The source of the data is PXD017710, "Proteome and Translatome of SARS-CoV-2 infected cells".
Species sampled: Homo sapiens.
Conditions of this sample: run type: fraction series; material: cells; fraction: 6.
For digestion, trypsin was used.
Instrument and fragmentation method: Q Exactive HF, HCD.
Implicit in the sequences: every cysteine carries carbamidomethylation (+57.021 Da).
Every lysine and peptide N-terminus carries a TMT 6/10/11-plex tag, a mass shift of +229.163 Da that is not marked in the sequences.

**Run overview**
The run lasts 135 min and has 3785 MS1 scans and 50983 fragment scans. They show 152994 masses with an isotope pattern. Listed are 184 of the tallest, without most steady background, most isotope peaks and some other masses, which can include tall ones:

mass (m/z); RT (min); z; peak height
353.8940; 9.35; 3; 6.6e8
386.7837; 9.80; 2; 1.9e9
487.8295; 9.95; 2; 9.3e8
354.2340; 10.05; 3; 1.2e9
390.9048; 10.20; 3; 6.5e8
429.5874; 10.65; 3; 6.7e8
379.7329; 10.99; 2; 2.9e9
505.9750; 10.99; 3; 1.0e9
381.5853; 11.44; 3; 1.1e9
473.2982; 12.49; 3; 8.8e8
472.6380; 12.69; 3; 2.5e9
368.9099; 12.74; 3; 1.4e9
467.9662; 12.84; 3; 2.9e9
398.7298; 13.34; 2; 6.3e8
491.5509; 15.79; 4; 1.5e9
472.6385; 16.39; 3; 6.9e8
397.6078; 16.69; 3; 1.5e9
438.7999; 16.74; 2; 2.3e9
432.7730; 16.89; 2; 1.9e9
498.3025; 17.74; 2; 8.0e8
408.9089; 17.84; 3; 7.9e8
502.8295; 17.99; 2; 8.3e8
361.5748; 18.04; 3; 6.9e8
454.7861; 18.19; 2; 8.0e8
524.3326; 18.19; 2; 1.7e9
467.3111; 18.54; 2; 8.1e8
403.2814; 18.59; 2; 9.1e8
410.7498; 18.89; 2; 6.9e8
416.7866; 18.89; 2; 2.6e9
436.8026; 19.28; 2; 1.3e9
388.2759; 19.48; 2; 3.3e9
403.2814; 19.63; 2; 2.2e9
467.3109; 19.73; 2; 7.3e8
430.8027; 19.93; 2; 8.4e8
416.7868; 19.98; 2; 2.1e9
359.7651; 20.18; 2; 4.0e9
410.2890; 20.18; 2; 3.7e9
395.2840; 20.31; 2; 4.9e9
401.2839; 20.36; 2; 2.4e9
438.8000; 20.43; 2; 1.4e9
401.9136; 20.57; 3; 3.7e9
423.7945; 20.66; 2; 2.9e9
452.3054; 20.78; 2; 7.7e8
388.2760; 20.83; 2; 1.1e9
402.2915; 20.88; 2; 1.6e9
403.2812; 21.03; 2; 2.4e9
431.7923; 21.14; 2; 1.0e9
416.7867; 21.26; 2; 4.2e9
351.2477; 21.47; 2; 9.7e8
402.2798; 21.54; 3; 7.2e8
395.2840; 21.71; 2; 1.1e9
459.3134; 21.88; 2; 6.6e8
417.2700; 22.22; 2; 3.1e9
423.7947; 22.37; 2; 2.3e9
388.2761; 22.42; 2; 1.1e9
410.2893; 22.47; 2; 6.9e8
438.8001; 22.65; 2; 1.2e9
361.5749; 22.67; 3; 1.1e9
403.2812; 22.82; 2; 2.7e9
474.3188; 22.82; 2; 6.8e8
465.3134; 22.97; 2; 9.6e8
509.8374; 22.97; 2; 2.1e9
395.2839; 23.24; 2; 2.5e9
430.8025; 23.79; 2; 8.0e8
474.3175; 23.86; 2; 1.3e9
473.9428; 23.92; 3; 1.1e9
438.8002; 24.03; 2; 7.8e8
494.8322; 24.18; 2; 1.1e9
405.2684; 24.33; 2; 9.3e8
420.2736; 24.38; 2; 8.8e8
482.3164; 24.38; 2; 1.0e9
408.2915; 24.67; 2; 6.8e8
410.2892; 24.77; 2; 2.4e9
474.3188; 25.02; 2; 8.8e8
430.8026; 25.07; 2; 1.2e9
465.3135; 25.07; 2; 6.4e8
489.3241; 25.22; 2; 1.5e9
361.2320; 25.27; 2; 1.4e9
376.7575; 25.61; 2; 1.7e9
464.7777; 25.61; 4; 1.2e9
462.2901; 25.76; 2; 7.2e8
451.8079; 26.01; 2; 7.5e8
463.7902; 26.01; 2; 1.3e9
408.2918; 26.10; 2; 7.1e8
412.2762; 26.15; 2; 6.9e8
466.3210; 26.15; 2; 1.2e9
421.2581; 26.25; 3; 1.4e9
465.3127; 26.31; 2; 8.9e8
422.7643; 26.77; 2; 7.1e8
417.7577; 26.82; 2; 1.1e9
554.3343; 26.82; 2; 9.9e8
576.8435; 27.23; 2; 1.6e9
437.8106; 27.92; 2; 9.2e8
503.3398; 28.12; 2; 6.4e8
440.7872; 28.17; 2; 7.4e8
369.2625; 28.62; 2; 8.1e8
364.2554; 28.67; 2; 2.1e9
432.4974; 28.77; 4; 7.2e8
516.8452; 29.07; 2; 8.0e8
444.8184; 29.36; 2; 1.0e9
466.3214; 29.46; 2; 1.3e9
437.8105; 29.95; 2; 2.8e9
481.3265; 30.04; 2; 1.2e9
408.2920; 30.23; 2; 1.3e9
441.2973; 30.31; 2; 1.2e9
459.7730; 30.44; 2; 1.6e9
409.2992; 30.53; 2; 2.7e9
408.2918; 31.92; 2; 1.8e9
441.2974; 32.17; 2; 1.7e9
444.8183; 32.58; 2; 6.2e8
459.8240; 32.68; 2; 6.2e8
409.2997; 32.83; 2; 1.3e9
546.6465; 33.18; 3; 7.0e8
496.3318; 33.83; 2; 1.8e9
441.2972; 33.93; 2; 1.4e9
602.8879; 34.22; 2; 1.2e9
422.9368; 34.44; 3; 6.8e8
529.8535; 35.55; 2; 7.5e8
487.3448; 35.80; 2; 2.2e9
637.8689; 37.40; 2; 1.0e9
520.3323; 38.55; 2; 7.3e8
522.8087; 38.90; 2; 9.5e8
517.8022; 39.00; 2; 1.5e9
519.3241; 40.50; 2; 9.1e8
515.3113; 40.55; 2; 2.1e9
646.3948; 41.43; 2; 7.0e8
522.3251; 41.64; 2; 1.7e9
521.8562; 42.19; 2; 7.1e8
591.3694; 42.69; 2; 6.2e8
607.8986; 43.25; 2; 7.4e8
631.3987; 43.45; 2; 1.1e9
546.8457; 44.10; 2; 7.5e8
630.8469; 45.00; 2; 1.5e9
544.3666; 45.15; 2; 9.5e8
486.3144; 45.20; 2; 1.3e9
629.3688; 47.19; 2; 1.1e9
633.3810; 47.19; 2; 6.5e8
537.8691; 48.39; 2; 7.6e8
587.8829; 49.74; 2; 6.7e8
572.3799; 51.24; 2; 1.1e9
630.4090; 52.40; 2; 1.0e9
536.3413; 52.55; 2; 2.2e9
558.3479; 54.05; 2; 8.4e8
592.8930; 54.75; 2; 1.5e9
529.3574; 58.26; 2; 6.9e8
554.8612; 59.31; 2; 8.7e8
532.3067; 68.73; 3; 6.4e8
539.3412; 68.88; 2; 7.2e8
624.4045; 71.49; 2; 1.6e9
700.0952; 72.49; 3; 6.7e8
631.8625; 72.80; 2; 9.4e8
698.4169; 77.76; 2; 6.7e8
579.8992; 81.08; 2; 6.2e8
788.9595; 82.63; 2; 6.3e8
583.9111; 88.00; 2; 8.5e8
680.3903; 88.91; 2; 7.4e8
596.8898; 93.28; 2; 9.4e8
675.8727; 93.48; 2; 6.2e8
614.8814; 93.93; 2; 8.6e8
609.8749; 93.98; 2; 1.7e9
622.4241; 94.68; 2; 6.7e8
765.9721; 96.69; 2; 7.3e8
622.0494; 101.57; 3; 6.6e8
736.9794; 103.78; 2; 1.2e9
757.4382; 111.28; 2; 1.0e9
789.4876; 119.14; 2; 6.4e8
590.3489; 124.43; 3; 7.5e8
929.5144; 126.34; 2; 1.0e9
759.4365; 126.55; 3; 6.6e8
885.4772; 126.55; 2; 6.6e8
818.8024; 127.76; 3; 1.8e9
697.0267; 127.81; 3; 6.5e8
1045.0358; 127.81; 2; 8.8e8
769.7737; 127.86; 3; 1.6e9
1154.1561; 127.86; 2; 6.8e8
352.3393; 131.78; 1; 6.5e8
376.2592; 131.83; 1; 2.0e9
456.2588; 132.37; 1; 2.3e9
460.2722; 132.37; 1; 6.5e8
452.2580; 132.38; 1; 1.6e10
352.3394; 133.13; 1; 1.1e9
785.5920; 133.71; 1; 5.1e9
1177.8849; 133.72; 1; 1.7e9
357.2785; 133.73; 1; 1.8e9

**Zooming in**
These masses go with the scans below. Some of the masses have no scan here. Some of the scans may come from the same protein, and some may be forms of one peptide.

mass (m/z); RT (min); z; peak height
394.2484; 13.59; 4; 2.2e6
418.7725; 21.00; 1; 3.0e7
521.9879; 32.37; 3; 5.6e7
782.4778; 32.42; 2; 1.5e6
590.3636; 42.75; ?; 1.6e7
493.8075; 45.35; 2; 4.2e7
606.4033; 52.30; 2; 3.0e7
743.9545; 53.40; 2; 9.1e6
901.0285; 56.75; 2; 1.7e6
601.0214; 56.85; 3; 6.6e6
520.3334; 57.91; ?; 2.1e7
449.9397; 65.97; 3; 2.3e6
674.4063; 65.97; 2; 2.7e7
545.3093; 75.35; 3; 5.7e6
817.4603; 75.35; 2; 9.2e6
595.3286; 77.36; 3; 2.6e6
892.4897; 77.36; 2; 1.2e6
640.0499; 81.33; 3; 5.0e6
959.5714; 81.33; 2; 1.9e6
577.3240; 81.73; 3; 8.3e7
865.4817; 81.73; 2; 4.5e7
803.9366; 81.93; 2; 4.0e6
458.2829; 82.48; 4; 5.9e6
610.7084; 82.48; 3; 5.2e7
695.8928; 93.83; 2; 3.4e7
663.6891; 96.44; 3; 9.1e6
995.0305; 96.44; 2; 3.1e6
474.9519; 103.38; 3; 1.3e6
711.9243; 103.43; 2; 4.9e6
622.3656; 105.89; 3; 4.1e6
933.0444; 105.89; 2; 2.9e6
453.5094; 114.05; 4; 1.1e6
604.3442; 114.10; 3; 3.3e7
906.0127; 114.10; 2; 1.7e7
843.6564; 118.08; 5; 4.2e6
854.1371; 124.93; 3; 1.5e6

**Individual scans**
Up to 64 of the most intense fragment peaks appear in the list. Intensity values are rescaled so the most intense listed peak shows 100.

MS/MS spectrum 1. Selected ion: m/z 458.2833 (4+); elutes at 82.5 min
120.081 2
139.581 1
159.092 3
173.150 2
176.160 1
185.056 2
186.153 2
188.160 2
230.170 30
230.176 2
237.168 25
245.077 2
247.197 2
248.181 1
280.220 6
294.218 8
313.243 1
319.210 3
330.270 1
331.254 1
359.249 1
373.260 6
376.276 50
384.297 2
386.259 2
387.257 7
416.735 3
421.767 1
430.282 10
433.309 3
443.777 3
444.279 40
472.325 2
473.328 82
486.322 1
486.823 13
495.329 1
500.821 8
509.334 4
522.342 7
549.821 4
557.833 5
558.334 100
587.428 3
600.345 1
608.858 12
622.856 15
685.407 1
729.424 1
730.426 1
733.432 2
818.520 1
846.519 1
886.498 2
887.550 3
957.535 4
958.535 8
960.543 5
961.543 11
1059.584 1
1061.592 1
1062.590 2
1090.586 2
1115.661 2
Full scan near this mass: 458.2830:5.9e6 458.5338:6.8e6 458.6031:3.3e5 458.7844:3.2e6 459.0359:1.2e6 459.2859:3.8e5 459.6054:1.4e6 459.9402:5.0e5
Ion assignments: 376.276 = y1, 473.328 = y2, 237.168 = y2^2, 587.428 = b1, 294.218 = b1^2, 387.257 = b2^2, 887.550 = b3, 444.279 = b3^2, 500.821 = b4^2, 1115.661 = b5, 558.334 = b5^2, 622.856 = b6^2, 359.249 = y1-NH3, 549.821 = b5-NH3^2, 245.077 = internal DE, 159.092 = imm(W), 230.170 = intact tag
What it could be:
- KWNLDELPK - 0.99
Source protein: Probable ATP-dependent RNA helicase DDX5 (DDX5, P17844)

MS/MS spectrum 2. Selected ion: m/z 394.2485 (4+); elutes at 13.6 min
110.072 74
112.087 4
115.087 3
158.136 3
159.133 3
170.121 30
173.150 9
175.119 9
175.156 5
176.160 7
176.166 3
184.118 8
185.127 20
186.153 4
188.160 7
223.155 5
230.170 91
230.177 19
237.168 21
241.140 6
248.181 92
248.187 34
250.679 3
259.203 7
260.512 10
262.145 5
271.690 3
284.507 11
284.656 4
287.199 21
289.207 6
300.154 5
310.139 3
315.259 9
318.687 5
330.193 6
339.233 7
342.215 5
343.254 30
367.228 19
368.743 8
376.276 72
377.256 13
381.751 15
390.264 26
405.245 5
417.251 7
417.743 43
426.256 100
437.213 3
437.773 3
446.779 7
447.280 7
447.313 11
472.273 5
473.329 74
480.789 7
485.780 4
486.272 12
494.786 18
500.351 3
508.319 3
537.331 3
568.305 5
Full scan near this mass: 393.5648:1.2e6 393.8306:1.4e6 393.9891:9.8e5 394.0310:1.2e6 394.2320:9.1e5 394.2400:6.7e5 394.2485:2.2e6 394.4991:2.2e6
Ion assignments: 376.276 = y1, 473.329 = y2, 237.168 = y2^2, 271.690 = b2^2, 368.743 = b4^2, 426.256 = b5^2, 284.507 = b5^3, 494.786 = b6^2, 330.193 = b6^3, 417.251 = b5-H2O^2, 417.743 = b5-NH3^2, 485.780 = b6-H2O^2, 486.272 = b6-NH3^2, 310.139 = internal PPD, 110.072 = imm(H), 112.087 = imm(R-NH3), 230.170 = intact tag
What it could be:
- RRPPDHIPK - 0.98
Source protein: Afadin (AFDN, P55196)

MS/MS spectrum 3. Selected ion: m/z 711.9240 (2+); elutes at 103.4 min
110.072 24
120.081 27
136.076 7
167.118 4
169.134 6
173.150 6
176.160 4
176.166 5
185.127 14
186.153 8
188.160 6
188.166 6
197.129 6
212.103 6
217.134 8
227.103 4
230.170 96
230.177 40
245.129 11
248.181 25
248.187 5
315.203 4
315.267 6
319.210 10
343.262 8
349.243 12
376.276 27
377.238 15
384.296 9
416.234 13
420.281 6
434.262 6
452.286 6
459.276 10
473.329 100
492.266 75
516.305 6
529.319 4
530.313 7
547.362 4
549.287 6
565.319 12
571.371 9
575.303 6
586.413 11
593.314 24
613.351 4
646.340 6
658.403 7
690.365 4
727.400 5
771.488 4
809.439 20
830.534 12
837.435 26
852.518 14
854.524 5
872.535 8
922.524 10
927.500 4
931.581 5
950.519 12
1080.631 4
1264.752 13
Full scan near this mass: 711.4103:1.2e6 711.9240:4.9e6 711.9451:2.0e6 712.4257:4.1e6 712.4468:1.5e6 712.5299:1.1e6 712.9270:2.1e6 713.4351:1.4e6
Ion assignments: 376.276 = y1, 473.329 = y2, 586.413 = y3, 830.534 = y5, 931.581 = y6, 377.238 = b1, 492.266 = b2, 593.314 = b3, 690.365 = b4, 837.435 = b5, 950.519 = b6, 575.303 = b3-H2O, 349.243 = a1, 565.319 = a3, 809.439 = a5, 922.524 = a6, 217.134 = internal PF-CO, 245.129 = internal PF, 120.081 = imm(F), 230.170 = intact tag
What it could be:
- FDTPFLPK - 0.99
Source protein: Ribosomal RNA processing protein 1 homolog B (RRP1B, Q14684)

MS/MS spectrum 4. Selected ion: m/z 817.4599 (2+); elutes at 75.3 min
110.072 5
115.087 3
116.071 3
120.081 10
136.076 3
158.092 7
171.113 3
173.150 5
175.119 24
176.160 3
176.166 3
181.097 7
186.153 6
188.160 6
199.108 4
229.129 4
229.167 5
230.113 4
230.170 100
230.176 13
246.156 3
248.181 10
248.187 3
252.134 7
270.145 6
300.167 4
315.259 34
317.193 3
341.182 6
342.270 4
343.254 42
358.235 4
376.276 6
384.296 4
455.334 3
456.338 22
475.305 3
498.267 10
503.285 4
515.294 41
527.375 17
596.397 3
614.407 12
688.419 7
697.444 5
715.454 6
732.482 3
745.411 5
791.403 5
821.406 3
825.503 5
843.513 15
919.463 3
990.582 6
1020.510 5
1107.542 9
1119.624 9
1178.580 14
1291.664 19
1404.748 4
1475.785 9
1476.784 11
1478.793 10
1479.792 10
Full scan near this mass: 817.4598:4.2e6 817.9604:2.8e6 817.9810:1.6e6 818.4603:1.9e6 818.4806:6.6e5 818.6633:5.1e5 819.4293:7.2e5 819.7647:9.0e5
Ion assignments: 175.119 = y1, 246.156 = y2, 317.193 = y3, 515.294 = y5, 791.403 = y7, 919.463 = y8, 1020.510 = y9, 1107.542 = y10, 1178.580 = y11, 1291.664 = y12, 343.254 = b1, 456.338 = b2, 527.375 = b3, 614.407 = b4, 715.454 = b5, 843.513 = b6, 990.582 = b7, 1119.624 = b8, 158.092 = y1-NH3, 229.129 = y2-NH3, 300.167 = y3-NH3, 498.267 = y5-NH3, 596.397 = b4-H2O, 697.444 = b5-H2O, 825.503 = b6-H2O, 315.259 = a1, 171.113 = internal PT-CO, 181.097 = internal PT-H2O, 199.108 = internal PT, 230.113 = internal TQ, 252.134 = internal PTA-H2O, 270.145 = internal PTA, 341.182 = internal PTAA, 120.081 = imm(F), 230.170 = intact tag
What it could be:
- ILASTQFEPTAAR - 0.99
Source protein: Endoplasmic reticulum aminopeptidase 1 (ERAP1, Q9NZ08)

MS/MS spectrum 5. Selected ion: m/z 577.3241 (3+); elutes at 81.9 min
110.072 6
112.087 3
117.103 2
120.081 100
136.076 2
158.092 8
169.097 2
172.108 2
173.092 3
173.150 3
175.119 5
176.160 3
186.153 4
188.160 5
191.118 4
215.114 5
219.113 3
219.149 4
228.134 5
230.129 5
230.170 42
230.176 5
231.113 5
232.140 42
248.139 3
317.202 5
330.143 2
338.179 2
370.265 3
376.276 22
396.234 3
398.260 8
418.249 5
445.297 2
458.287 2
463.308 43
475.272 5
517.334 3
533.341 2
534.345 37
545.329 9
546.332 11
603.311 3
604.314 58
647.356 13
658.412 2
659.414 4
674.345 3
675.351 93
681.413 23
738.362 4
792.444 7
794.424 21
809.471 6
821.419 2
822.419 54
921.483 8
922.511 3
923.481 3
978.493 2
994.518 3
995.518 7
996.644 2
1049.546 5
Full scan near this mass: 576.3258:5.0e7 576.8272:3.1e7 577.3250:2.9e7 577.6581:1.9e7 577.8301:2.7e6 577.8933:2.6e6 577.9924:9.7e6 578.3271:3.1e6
Ion assignments: 376.276 = y1, 463.308 = y2, 534.345 = y3, 681.413 = y4, 809.471 = y5, 317.202 = b1, 418.249 = b2, 475.272 = b3, 604.314 = b4, 675.351 = b5, 822.419 = b6, 921.483 = b7, 1049.546 = b8, 445.297 = y2-H2O, 792.444 = y5-NH3, 396.234 = y5-H2O^2, 647.356 = a5, 794.424 = a6, 191.118 = internal AF-CO, 219.113 = internal AF, 228.134 = internal VQ, 120.081 = imm(F), 230.170 = intact tag
What it could be:
- STGEAFVQFASK - 0.99
Source protein: Heterogeneous nuclear ribonucleoprotein H3 (HNRNPH3, P31942)

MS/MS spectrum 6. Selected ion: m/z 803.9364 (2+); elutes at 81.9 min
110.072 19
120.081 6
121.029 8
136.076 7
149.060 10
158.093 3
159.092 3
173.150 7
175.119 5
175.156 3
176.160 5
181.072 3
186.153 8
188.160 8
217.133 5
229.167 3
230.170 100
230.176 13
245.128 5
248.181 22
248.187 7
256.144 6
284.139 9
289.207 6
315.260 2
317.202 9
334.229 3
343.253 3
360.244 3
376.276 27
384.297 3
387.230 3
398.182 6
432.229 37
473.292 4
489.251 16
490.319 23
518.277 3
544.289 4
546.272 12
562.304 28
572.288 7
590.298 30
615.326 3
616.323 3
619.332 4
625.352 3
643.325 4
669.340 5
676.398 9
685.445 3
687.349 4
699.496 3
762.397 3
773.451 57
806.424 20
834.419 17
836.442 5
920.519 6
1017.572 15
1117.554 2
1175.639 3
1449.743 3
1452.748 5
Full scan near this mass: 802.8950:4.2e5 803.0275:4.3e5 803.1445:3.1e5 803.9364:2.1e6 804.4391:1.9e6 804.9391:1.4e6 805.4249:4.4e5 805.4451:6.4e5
Ion assignments: 376.276 = y1, 490.319 = y2, 676.398 = y3, 773.451 = y4, 920.519 = y5, 1017.572 = y6, 1175.639 = y8, 317.202 = b1, 432.229 = b2, 489.251 = b3, 590.298 = b4, 687.349 = b5, 834.419 = b6, 1117.554 = b8, 473.292 = y2-NH3, 572.288 = b4-H2O, 669.340 = b5-H2O, 289.207 = a1, 562.304 = a4, 806.424 = a6, 217.133 = internal PF-CO, 245.128 = internal PF, 256.144 = internal PW-CO, 284.139 = internal PW, 398.182 = internal PWN, 120.081 = imm(F), 159.092 = imm(W), 230.170 = intact tag
What it could be:
- SDGTPFPWNK - 0.99
Source protein: Endoplasmic reticulum aminopeptidase 1 (ERAP1, Q9NZ08)

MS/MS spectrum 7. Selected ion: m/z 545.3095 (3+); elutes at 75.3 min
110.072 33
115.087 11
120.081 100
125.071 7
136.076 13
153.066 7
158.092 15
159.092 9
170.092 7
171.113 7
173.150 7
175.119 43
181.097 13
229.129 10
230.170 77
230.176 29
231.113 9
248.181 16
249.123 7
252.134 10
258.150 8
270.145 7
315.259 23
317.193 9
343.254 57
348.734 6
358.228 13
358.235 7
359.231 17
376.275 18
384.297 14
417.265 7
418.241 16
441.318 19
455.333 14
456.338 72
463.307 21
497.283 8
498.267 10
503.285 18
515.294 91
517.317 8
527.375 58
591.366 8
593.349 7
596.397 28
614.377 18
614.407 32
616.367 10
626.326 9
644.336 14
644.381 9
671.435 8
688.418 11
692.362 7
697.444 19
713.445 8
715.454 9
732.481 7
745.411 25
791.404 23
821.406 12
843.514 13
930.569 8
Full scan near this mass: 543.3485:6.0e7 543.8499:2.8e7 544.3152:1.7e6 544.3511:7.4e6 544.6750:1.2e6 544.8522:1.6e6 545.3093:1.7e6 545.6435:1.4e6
The same neutral mass as scan 4, at another charge and at about the same time. Shared peaks include scan 4's b3, b4, b5, b6, y1, y3, y5 and y7.
Ion assignments: 175.119 = y1, 317.193 = y3, 418.241 = y4, 515.294 = y5, 258.150 = y5^2, 644.336 = y6, 791.404 = y7, 343.254 = b1, 456.338 = b2, 527.375 = b3, 614.407 = b4, 715.454 = b5, 843.514 = b6, 158.092 = y1-NH3, 229.129 = y2-NH3, 497.283 = y5-H2O, 498.267 = y5-NH3, 626.326 = y6-H2O, 596.397 = b4-H2O, 697.444 = b5-H2O, 315.259 = a1, 252.134 = internal PTA-H2O, 270.145 = internal PTA, 120.081 = imm(F), 230.170 = intact tag
What it could be:
- ILASTQFEPTAAR - 0.99
Source protein: Endoplasmic reticulum aminopeptidase 1 (ERAP1, Q9NZ08)

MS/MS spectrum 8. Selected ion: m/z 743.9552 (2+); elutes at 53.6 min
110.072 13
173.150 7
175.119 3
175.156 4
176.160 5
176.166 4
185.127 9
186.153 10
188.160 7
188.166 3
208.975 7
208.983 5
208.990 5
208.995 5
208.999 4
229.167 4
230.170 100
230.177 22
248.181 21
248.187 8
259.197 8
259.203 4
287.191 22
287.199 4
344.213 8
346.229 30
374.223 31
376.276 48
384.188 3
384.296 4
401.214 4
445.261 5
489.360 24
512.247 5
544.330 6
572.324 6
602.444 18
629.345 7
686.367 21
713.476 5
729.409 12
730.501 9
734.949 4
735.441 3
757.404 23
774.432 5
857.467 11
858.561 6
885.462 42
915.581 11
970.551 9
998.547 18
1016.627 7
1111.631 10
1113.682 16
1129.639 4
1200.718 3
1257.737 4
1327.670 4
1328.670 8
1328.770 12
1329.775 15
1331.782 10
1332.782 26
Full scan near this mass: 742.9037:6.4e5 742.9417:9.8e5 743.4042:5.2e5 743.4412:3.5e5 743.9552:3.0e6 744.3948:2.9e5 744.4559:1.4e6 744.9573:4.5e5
Ion assignments: 376.276 = y1, 489.360 = y2, 602.444 = y3, 730.501 = y4, 858.561 = y6, 915.581 = y7, 1016.627 = y8, 1113.682 = y9, 1200.718 = y10, 287.191 = b1, 374.223 = b2, 572.324 = b4, 629.345 = b5, 686.367 = b6, 757.404 = b7, 885.462 = b8, 998.547 = b9, 1111.631 = b10, 713.476 = y4-NH3, 259.197 = a1, 346.229 = a2, 544.330 = a4, 729.409 = a7, 857.467 = a8, 970.551 = a9, 734.949 = precursor-H2O^2, 735.441 = precursor-NH3^2, 384.188 = internal PTGGA, 512.247 = internal PTGGAQ, 230.170 = intact tag
What it could be:
- GSPTGGAQLLK - 0.99
Source protein: Ribosomal RNA processing protein 1 homolog B (RRP1B, Q14684)

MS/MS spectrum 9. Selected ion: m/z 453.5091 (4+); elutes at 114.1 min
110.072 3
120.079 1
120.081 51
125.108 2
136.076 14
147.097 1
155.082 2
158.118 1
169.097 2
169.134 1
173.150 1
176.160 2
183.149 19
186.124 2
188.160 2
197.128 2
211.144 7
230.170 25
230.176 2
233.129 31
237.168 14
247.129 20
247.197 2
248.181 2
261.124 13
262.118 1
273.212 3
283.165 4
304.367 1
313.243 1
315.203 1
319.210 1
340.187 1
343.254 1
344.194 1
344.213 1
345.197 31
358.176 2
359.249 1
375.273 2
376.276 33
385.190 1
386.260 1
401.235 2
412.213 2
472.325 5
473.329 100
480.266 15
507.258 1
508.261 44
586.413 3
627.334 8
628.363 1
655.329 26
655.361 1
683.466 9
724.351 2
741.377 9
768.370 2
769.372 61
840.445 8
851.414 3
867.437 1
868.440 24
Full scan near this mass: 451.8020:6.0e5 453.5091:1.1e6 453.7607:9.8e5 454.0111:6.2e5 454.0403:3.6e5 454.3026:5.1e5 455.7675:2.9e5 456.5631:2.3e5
Ion assignments: 376.276 = y1, 473.329 = y2, 237.168 = y2^2, 586.413 = y3, 683.466 = y4, 345.197 = b1, 508.261 = b2, 655.329 = b3, 769.372 = b4, 868.440 = b5, 359.249 = y1-NH3, 851.414 = b5-NH3, 480.266 = a2, 627.334 = a3, 741.377 = a4, 840.445 = a5, 169.134 = internal VP-CO, 183.149 = internal PL-CO, 197.128 = internal VP, 211.144 = internal PL, 233.129 = internal PY-CO, 261.124 = internal PY, 262.118 = internal FN, 358.176 = internal PYP, 120.081 = imm(F), 136.076 = imm(Y), 230.170 = intact tag
What it could be:
- DYFNVPYPLPK - 0.99
Source protein: Puromycin-sensitive aminopeptidase (NPEPPS, P55786) (or a close relative)

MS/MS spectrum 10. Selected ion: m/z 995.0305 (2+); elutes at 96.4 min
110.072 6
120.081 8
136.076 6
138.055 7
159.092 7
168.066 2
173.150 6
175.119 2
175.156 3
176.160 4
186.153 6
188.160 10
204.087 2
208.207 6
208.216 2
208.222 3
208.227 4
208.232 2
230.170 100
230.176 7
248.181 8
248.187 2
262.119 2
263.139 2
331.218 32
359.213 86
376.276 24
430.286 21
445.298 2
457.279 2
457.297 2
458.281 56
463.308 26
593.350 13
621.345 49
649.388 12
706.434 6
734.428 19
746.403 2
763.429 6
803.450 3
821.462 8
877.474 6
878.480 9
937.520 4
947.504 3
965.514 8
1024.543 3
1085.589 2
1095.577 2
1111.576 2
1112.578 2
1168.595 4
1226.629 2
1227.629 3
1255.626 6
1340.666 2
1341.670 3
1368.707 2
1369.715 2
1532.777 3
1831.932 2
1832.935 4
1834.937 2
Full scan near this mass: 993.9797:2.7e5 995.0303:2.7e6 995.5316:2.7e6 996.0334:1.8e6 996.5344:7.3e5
Ion assignments: 376.276 = y1, 463.308 = y2, 649.388 = y3, 763.429 = y4, 877.474 = y5, 1024.543 = y6, 1111.576 = y7, 1168.595 = y8, 1255.626 = y9, 1368.707 = y10, 359.213 = b1, 458.281 = b2, 621.345 = b3, 734.428 = b4, 821.462 = b5, 878.480 = b6, 965.514 = b7, 1112.578 = b8, 1226.629 = b9, 1340.666 = b10, 445.298 = y2-H2O, 746.403 = y4-NH3, 803.450 = b5-H2O, 947.504 = b7-H2O, 331.218 = a1, 430.286 = a2, 593.350 = a3, 706.434 = a4, 937.520 = a7, 262.119 = internal FN, 263.139 = internal VY, 120.081 = imm(F), 136.076 = imm(Y), 159.092 = imm(W), 230.170 = intact tag, 1227.629 = b9+i, 1341.670 = b10+i, 1369.715 = y10+i
What it could be:
- EVYLSGSFNNWSK - 0.99
Source protein: 5'-AMP-activated protein kinase subunit beta-1 (PRKAB1, Q9Y478)

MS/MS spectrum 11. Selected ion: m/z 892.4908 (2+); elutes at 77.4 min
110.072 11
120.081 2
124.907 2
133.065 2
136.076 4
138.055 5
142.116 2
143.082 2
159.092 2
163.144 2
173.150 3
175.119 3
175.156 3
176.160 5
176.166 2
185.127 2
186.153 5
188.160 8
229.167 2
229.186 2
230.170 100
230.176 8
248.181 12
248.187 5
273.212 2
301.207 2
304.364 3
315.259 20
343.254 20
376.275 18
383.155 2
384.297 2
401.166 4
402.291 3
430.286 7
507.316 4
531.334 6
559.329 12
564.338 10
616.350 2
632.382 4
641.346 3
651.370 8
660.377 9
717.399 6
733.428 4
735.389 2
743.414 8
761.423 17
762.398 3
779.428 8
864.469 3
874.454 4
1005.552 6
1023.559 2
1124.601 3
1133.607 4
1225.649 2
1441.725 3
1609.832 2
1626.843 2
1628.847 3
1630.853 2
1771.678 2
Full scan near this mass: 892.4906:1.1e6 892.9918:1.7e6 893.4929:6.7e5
Ion assignments: 376.275 = y1, 507.316 = y2, 564.338 = y3, 651.370 = y4, 779.428 = y5, 1023.559 = y7, 1124.601 = y8, 1225.649 = y9, 1441.725 = y11, 343.254 = b1, 430.286 = b2, 559.329 = b3, 660.377 = b4, 761.423 = b5, 1005.552 = b7, 1133.607 = b8, 762.398 = y5-NH3, 743.414 = b5-H2O, 874.454 = b6-H2O, 315.259 = a1, 402.291 = a2, 531.334 = a3, 632.382 = a4, 733.428 = a5, 230.170 = intact tag
What it could be:
- ISETTMLQSGMK - 0.99
Source protein: Afadin (AFDN, P55196)

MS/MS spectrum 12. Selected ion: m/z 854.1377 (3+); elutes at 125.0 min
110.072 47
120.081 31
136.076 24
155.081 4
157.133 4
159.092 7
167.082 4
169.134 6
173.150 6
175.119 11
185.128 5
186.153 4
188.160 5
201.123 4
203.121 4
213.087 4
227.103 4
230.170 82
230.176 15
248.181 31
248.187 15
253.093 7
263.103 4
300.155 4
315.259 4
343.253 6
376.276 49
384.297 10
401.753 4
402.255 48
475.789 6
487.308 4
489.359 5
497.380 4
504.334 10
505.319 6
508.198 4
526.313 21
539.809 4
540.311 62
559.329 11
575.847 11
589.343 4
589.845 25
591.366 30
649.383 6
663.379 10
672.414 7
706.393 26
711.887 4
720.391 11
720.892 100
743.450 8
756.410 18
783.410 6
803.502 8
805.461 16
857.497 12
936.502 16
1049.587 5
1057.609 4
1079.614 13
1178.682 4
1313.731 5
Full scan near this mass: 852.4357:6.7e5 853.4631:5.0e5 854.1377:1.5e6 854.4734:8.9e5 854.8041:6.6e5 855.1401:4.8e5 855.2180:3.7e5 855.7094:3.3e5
Ion assignments: 376.276 = y1, 504.334 = y2, 591.366 = y3, 706.393 = y4, 805.461 = y5, 936.502 = y6, 1049.587 = y7, 803.502 = b3, 402.255 = b3^2, 475.789 = b4^2, 1079.614 = b5, 540.311 = b5^2, 1178.682 = b6, 589.845 = b6^2, 663.379 = b7^2, 720.892 = b8^2, 756.410 = b9^2, 487.308 = y2-NH3, 711.887 = b8-H2O^2, 157.133 = internal AL-CO, 185.128 = internal AL, 263.103 = internal DF, 300.155 = internal DAL, 120.081 = imm(F), 230.170 = intact tag
What it could be:
- KTDFEVFDALMVDSQK - 0.99
Source protein: 5'-AMP-activated protein kinase subunit beta-1 (PRKAB1, Q9Y478)

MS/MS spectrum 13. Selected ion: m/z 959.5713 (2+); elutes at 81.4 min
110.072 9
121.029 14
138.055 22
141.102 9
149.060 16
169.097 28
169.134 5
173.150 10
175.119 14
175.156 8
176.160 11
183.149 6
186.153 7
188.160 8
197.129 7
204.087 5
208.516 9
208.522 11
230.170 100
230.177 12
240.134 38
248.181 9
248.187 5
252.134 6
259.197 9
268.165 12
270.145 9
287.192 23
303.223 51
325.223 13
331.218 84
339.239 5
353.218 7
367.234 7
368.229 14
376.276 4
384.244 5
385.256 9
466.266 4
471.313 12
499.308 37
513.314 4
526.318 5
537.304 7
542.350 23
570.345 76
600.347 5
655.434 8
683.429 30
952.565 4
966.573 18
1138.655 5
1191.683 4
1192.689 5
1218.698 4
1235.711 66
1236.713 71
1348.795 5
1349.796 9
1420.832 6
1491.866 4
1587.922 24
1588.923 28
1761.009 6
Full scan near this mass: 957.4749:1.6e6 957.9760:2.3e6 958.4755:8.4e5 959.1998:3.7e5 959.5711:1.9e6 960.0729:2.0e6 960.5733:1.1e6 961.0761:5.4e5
Ion assignments: 175.119 = y1, 385.256 = y3, 513.314 = y4, 600.347 = y5, 966.573 = y9, 1138.655 = y11, 1235.711 = y12, 1348.795 = y13, 1587.922 = y16, 331.218 = b1, 499.308 = b3, 570.345 = b4, 683.429 = b5, 952.565 = b8, 368.229 = y3-NH3, 303.223 = a1, 471.313 = a3, 542.350 = a4, 655.434 = a5, 141.102 = internal PA-CO, 169.097 = internal PA, 169.134 = internal PV-CO, 197.129 = internal PV, 240.134 = internal PAA, 252.134 = internal PAT-H2O, 268.165 = internal PVA, 270.145 = internal PAT, 353.218 = internal PAAI, 367.234 = internal PVAV, 466.266 = internal PATPV, 537.304 = internal PATPVA, 230.170 = intact tag, 1236.713 = y12+i, 1588.923 = y16+i
What it could be:
- TPAAIPATPVAVSQPIR - 0.99
Source protein: Afadin (AFDN, P55196)

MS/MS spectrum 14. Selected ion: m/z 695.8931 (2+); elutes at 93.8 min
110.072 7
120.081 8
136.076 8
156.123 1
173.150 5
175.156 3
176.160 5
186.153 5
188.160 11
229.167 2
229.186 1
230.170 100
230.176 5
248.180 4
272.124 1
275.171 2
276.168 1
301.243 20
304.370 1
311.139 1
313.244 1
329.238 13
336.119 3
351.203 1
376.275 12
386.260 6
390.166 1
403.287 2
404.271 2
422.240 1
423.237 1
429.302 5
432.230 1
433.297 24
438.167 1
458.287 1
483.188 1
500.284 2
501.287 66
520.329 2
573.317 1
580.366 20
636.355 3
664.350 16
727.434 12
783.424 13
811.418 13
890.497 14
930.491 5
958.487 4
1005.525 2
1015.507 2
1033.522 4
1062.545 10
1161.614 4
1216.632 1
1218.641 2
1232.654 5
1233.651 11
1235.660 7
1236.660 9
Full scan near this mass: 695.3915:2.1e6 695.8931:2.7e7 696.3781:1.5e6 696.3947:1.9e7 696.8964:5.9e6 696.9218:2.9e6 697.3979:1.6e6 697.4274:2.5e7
Ion assignments: 376.275 = y1, 433.297 = y2, 580.366 = y3, 727.434 = y4, 890.497 = y5, 1005.525 = y6, 1062.545 = y7, 329.238 = b1, 386.260 = b2, 501.287 = b3, 664.350 = b4, 811.418 = b5, 958.487 = b6, 1015.507 = b7, 301.243 = a1, 636.355 = a4, 783.424 = a5, 930.491 = a6, 311.139 = internal YF, 336.119 = internal GDY, 483.188 = internal GDYF, 120.081 = imm(F), 136.076 = imm(Y), 230.170 = intact tag
What it could be:
- VGDYFFGK - 0.99
Source protein: Endoplasmic reticulum aminopeptidase 1 (ERAP1, Q9NZ08)

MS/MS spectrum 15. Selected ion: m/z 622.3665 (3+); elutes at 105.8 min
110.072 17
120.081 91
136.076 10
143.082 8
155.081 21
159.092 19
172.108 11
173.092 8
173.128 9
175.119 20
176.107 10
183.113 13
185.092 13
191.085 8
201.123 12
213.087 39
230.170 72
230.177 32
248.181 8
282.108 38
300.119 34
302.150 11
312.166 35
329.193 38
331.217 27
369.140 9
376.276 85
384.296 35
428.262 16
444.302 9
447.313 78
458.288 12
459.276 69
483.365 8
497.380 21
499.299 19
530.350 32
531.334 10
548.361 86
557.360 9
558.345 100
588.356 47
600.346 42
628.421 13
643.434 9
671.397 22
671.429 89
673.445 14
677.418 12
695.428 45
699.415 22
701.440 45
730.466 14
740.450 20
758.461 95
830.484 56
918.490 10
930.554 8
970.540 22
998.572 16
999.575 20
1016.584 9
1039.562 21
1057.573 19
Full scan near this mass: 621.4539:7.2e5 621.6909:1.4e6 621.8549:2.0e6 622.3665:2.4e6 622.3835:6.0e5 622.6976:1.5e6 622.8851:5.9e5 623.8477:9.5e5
Ion assignments: 376.276 = y1, 447.313 = y2, 548.361 = y3, 695.428 = y4, 331.217 = b1, 459.276 = b2, 558.345 = b3, 671.429 = b4, 758.461 = b5, 970.540 = b7, 1057.573 = b8, 531.334 = y3-NH3, 677.418 = y4-H2O, 740.450 = b5-H2O, 1039.562 = b8-H2O, 530.350 = a3, 643.434 = a4, 730.466 = a5, 155.081 = internal TA-H2O, 173.092 = internal TA, 173.128 = internal LS-CO, 183.113 = internal LS-H2O, 185.092 = internal SP, 201.123 = internal LS, 213.087 = internal PD, 282.108 = internal SPD-H2O, 300.119 = internal SPD, 120.081 = imm(F), 230.170 = intact tag
What it could be:
- TQVLSPDSLFTAK - 0.99
Source protein: Afadin (AFDN, P55196)

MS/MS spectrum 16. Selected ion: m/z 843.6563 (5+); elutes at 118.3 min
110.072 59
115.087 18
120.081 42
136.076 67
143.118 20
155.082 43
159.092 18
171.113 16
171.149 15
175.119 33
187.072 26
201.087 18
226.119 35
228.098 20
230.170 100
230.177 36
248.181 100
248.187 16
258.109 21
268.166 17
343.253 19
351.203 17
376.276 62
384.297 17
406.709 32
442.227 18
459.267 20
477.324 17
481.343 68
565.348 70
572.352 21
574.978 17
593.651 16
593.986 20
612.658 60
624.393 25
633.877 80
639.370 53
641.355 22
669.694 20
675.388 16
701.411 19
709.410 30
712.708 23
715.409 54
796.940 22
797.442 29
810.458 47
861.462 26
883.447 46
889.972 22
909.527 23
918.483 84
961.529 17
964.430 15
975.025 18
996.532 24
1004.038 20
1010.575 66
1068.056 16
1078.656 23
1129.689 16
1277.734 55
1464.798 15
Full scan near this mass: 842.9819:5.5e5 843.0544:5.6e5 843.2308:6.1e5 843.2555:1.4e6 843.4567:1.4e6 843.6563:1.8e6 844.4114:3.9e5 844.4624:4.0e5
Ion assignments: no assignments
What it could be: unidentified

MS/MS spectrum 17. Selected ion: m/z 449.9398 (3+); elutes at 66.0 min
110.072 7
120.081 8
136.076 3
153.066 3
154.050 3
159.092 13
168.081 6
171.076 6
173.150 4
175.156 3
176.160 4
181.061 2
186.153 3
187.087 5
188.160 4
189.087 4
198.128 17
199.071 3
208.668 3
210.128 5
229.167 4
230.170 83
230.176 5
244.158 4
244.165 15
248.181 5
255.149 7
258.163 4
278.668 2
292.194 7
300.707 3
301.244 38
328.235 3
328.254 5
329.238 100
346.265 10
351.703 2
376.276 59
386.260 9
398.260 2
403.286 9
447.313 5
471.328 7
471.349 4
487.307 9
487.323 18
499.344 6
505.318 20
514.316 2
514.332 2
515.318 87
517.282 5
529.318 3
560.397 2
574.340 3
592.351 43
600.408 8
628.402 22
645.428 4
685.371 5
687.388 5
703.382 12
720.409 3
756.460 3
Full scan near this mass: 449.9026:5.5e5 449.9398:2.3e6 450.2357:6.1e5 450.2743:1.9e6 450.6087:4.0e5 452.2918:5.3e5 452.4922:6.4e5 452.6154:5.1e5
Ion assignments: 376.276 = y1, 505.318 = y2, 592.351 = y3, 720.409 = y4, 329.238 = b1, 515.318 = b2, 628.402 = b3, 756.460 = b4, 487.307 = y2-H2O, 244.158 = y2-H2O^2, 574.340 = y3-H2O, 703.382 = y4-NH3, 351.703 = y4-H2O^2, 301.244 = a1, 487.323 = a2, 600.408 = a3, 159.092 = imm(W), 230.170 = intact tag
What it could be:
- VWLQSEK - 0.99
Source protein: Endoplasmic reticulum aminopeptidase 1 (ERAP1, Q9NZ08)

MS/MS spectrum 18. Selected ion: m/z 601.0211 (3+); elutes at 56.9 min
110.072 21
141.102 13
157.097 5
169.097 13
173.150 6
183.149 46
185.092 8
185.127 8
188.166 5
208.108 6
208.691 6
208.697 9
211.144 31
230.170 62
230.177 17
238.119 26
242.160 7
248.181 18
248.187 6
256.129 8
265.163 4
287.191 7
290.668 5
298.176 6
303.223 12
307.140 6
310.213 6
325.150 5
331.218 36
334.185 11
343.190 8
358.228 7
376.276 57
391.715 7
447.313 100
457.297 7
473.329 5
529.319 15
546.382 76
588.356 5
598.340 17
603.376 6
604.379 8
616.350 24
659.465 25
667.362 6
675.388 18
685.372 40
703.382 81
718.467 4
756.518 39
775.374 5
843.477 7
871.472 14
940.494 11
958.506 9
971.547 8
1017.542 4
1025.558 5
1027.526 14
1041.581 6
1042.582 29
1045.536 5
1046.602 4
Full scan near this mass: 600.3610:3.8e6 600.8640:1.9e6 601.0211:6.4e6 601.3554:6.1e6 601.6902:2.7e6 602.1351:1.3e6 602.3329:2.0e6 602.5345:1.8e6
Ion assignments: 376.276 = y1, 447.313 = y2, 546.382 = y3, 659.465 = y4, 756.518 = y5, 331.218 = b1, 529.319 = b3, 616.350 = b4, 703.382 = b5, 871.472 = b7, 958.506 = b8, 1045.536 = b9, 598.340 = b4-H2O, 685.372 = b5-H2O, 940.494 = b8-H2O, 1027.526 = b9-H2O, 303.223 = a1, 588.356 = a4, 675.388 = a5, 843.477 = a7, 1017.542 = a9, 141.102 = internal PA-CO, 157.097 = internal SP-CO, 169.097 = internal PA, 183.149 = internal PL-CO, 185.092 = internal SP, 211.144 = internal PL, 238.119 = internal SPA-H2O, 256.129 = internal SPA, 298.176 = internal SPL, 310.213 = internal PLV, 230.170 = intact tag
What it could be:
- TPTSSPASSPLVAK - 0.99
Source protein: Ribosomal RNA processing protein 1 homolog B (RRP1B, Q14684)

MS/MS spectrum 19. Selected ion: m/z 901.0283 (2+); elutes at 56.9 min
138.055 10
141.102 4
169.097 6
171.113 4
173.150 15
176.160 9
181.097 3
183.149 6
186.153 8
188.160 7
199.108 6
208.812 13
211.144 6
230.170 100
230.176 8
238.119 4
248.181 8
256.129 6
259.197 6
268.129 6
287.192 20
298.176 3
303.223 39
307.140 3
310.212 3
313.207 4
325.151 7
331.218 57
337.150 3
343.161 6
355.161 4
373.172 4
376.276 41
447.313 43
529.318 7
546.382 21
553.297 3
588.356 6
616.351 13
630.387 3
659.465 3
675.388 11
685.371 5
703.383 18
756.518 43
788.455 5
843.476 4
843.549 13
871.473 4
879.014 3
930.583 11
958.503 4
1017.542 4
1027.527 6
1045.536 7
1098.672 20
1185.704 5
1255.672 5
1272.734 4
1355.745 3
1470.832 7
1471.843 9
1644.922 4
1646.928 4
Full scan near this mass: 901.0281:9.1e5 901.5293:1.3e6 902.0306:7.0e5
The same neutral mass as scan 18, in a different charge state and at about the same time. Shared peaks include scan 18's b7, b8, b9, y1, y2, y3, y4 and y5.
Ion assignments: 376.276 = y1, 447.313 = y2, 546.382 = y3, 659.465 = y4, 756.518 = y5, 843.549 = y6, 930.583 = y7, 1098.672 = y9, 1185.704 = y10, 1272.734 = y11, 1470.832 = y13, 331.218 = b1, 529.318 = b3, 616.351 = b4, 703.383 = b5, 871.473 = b7, 958.503 = b8, 1045.536 = b9, 1255.672 = b11, 685.371 = b5-H2O, 1027.527 = b9-H2O, 303.223 = a1, 588.356 = a4, 675.388 = a5, 843.476 = a7, 1017.542 = a9, 141.102 = internal PA-CO, 169.097 = internal PA, 171.113 = internal VA, 181.097 = internal PT-H2O, 183.149 = internal PL-CO, 199.108 = internal PT, 211.144 = internal PL, 238.119 = internal SPA-H2O, 256.129 = internal SPA, 298.176 = internal SPL, 310.212 = internal PLV, 343.161 = internal SSPA, 373.172 = internal PTSS, 553.297 = internal PASSPL, 230.170 = intact tag, 1471.843 = y13+i
What it could be:
- TPTSSPASSPLVAK - 0.99
Source protein: Ribosomal RNA processing protein 1 homolog B (RRP1B, Q14684)

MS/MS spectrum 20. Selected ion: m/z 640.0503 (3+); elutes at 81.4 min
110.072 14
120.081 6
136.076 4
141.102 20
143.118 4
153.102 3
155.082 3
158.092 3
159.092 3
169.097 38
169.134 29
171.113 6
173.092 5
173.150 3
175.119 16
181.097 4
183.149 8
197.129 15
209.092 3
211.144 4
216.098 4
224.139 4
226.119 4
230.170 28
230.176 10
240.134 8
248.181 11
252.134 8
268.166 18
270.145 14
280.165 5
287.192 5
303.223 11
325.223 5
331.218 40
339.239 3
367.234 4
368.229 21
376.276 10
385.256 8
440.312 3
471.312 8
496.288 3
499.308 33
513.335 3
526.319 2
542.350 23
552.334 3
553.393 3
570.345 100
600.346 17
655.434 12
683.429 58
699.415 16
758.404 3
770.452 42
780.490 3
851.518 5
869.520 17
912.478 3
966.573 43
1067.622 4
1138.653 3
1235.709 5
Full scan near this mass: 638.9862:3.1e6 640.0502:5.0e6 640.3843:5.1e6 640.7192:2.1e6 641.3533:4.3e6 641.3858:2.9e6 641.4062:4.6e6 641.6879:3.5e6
Same neutral mass as scan 13, in a different charge state and at about the same time. Recurring here: scan 13's b4, b5, y1, y3, y5, y9, y11 and y12.
Ion assignments: 175.119 = y1, 385.256 = y3, 600.346 = y5, 699.415 = y6, 770.452 = y7, 869.520 = y8, 966.573 = y9, 1067.622 = y10, 1138.653 = y11, 1235.709 = y12, 331.218 = b1, 499.308 = b3, 570.345 = b4, 683.429 = b5, 851.518 = b7, 158.092 = y1-NH3, 368.229 = y3-NH3, 496.288 = y4-NH3, 552.334 = b4-H2O, 303.223 = a1, 471.312 = a3, 542.350 = a4, 655.434 = a5, 141.102 = internal PA-CO, 143.118 = internal VA-CO, 155.082 = internal AT-H2O, 169.097 = internal PA, 169.134 = internal PV-CO, 171.113 = internal VA, 173.092 = internal AT, 183.149 = internal IP-CO, 197.129 = internal PV, 211.144 = internal IP, 216.098 = internal SQ, 226.119 = internal QP, 240.134 = internal PAA, 252.134 = internal PAT-H2O, 268.166 = internal PVA, 270.145 = internal PAT, 367.234 = internal PVAV, 230.170 = intact tag
What it could be:
- TPAAIPATPVAVSQPIR - 0.99
Source protein: Afadin (AFDN, P55196)

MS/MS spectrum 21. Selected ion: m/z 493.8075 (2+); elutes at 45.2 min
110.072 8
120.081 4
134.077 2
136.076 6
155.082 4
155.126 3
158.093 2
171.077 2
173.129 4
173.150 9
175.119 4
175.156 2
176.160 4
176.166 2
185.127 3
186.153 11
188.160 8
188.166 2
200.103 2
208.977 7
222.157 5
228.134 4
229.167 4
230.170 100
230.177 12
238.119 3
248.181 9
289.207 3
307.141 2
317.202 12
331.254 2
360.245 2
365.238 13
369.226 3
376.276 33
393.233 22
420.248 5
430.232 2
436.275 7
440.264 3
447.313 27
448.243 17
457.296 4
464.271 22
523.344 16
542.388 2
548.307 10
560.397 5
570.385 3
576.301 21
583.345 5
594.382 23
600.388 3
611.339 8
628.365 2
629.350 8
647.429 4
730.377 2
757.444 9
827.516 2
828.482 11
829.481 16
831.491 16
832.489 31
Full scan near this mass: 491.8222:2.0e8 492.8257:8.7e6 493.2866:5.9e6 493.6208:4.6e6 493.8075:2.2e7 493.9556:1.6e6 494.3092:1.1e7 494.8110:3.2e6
Ion assignments: no assignments
What it could be: none found

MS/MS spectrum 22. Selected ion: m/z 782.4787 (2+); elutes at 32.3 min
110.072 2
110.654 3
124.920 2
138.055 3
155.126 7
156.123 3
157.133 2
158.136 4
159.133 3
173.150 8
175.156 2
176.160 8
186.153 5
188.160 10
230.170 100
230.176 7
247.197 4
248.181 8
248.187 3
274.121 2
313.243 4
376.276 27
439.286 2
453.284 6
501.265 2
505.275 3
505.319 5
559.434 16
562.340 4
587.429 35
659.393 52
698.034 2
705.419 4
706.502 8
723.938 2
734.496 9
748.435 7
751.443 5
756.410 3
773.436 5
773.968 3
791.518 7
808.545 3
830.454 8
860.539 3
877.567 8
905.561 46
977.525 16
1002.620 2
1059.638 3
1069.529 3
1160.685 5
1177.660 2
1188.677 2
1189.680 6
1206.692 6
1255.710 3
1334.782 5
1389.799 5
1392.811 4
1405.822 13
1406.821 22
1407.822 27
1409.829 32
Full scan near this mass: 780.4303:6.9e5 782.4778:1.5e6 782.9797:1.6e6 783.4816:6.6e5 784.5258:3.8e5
Ion assignments: 376.276 = y1, 505.319 = y2, 562.340 = y3, 659.393 = y4, 773.436 = y5, 830.454 = y6, 977.525 = y7, 587.429 = b1, 734.496 = b2, 791.518 = b3, 905.561 = b4, 453.284 = b4^2, 1002.620 = b5, 1059.638 = b6, 1188.677 = b7, 756.410 = y5-NH3, 559.434 = a1, 706.502 = a2, 877.567 = a4, 1160.685 = a7, 773.968 = precursor-NH3^2, 230.170 = intact tag
What it could be:
- KFGNPGEK - 0.99
Source protein: Probable ATP-dependent RNA helicase DDX5 (DDX5, P17844)

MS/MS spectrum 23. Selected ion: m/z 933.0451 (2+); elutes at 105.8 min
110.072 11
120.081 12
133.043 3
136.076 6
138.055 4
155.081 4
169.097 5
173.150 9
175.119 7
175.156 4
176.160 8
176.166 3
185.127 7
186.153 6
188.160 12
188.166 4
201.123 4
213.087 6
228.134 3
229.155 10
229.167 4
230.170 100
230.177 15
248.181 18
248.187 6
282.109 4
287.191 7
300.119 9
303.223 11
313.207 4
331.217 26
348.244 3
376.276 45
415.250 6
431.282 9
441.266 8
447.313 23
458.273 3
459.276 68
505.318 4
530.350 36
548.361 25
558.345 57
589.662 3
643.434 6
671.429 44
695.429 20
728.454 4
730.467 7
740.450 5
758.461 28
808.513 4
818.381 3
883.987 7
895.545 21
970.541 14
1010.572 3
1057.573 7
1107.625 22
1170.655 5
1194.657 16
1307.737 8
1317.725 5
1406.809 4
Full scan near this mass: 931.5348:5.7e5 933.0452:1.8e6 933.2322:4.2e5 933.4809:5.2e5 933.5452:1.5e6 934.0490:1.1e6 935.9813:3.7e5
The same neutral mass as scan 15, at another charge and at about the same time. Shared peaks include scan 15's b4, b5, b7, b8, y1, y2, y3 and y4.
Ion assignments: 376.276 = y1, 447.313 = y2, 548.361 = y3, 695.429 = y4, 808.513 = y5, 895.545 = y6, 1010.572 = y7, 1107.625 = y8, 1194.657 = y9, 1307.737 = y10, 1406.809 = y11, 331.217 = b1, 459.276 = b2, 558.345 = b3, 671.429 = b4, 758.461 = b5, 970.541 = b7, 1057.573 = b8, 1170.655 = b9, 1317.725 = b10, 441.266 = b2-H2O, 740.450 = b5-H2O, 303.223 = a1, 431.282 = a2, 530.350 = a3, 643.434 = a4, 730.467 = a5, 201.123 = internal LS, 213.087 = internal PD, 228.134 = internal QV, 282.109 = internal SPD-H2O, 300.119 = internal SPD, 120.081 = imm(F), 230.170 = intact tag
What it could be:
- TQVLSPDSLFTAK - 0.99
Source protein: Afadin (AFDN, P55196)

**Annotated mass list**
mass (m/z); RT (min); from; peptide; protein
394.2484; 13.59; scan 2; RRPPDHIPK; AFDN
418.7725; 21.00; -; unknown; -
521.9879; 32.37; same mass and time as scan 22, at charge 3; KFGNPGEK; DDX5
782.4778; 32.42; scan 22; KFGNPGEK; DDX5
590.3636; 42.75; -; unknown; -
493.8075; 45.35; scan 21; unknown; -
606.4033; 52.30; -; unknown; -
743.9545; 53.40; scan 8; GSPTGGAQLLK; RRP1B
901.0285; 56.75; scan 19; TPTSSPASSPLVAK; RRP1B
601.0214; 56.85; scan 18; TPTSSPASSPLVAK; RRP1B
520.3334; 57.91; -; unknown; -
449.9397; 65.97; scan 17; VWLQSEK; ERAP1
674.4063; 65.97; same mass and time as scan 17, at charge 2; VWLQSEK; ERAP1
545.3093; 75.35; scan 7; ILASTQFEPTAAR; ERAP1
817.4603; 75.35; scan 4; ILASTQFEPTAAR; ERAP1
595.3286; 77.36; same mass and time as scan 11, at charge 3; ISETTMLQSGMK; AFDN
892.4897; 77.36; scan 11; ISETTMLQSGMK; AFDN
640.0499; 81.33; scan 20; TPAAIPATPVAVSQPIR; AFDN
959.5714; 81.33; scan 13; TPAAIPATPVAVSQPIR; AFDN
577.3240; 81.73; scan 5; STGEAFVQFASK; HNRNPH3
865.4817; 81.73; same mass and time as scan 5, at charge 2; STGEAFVQFASK; HNRNPH3
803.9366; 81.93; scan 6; SDGTPFPWNK; ERAP1
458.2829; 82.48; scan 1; KWNLDELPK; DDX5
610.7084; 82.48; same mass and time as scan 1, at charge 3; KWNLDELPK; DDX5
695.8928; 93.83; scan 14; VGDYFFGK; ERAP1
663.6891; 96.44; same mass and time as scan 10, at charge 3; EVYLSGSFNNWSK; PRKAB1
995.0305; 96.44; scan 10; EVYLSGSFNNWSK; PRKAB1
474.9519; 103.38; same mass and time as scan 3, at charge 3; FDTPFLPK; RRP1B
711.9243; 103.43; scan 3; FDTPFLPK; RRP1B
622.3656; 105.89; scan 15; TQVLSPDSLFTAK; AFDN
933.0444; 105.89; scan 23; TQVLSPDSLFTAK; AFDN
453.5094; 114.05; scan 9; DYFNVPYPLPK; NPEPPS (or a close relative)
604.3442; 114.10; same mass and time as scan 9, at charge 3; DYFNVPYPLPK; NPEPPS (or a close relative)
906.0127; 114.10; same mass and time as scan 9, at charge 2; DYFNVPYPLPK; NPEPPS (or a close relative)
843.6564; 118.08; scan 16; unknown; -
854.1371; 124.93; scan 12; KTDFEVFDALMVDSQK; PRKAB1

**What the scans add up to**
- Scans 1 and 22: 2 peptides of Probable ATP-dependent RNA helicase DDX5 (DDX5, P17844). These scans cover residues 33-40 and 45-53 of its 614 residues.
- Scans 2, 11, 13, 15, 20 and 23: 4 peptides of Afadin (AFDN, P55196). These scans cover residues 345-353, 477-488, 1345-1361 and 1717-1729 of its 1824 residues.
- Scans 3, 8, 18 and 19: 3 peptides of Ribosomal RNA processing protein 1 homolog B (RRP1B, Q14684). These scans cover residues 512-522, 645-652 and 728-741 of its 758 residues.
- Scans 4, 6, 7, 14 and 17: 4 peptides of Endoplasmic reticulum aminopeptidase 1 (ERAP1, Q9NZ08). These scans cover residues 42-51, 176-188, 396-403 and 931-937 of its 941 residues.
- Scans 10 and 12: 2 peptides of 5'-AMP-activated protein kinase subunit beta-1 (PRKAB1, Q9Y478). These scans cover residues 90-102 and 157-172 of its 270 residues.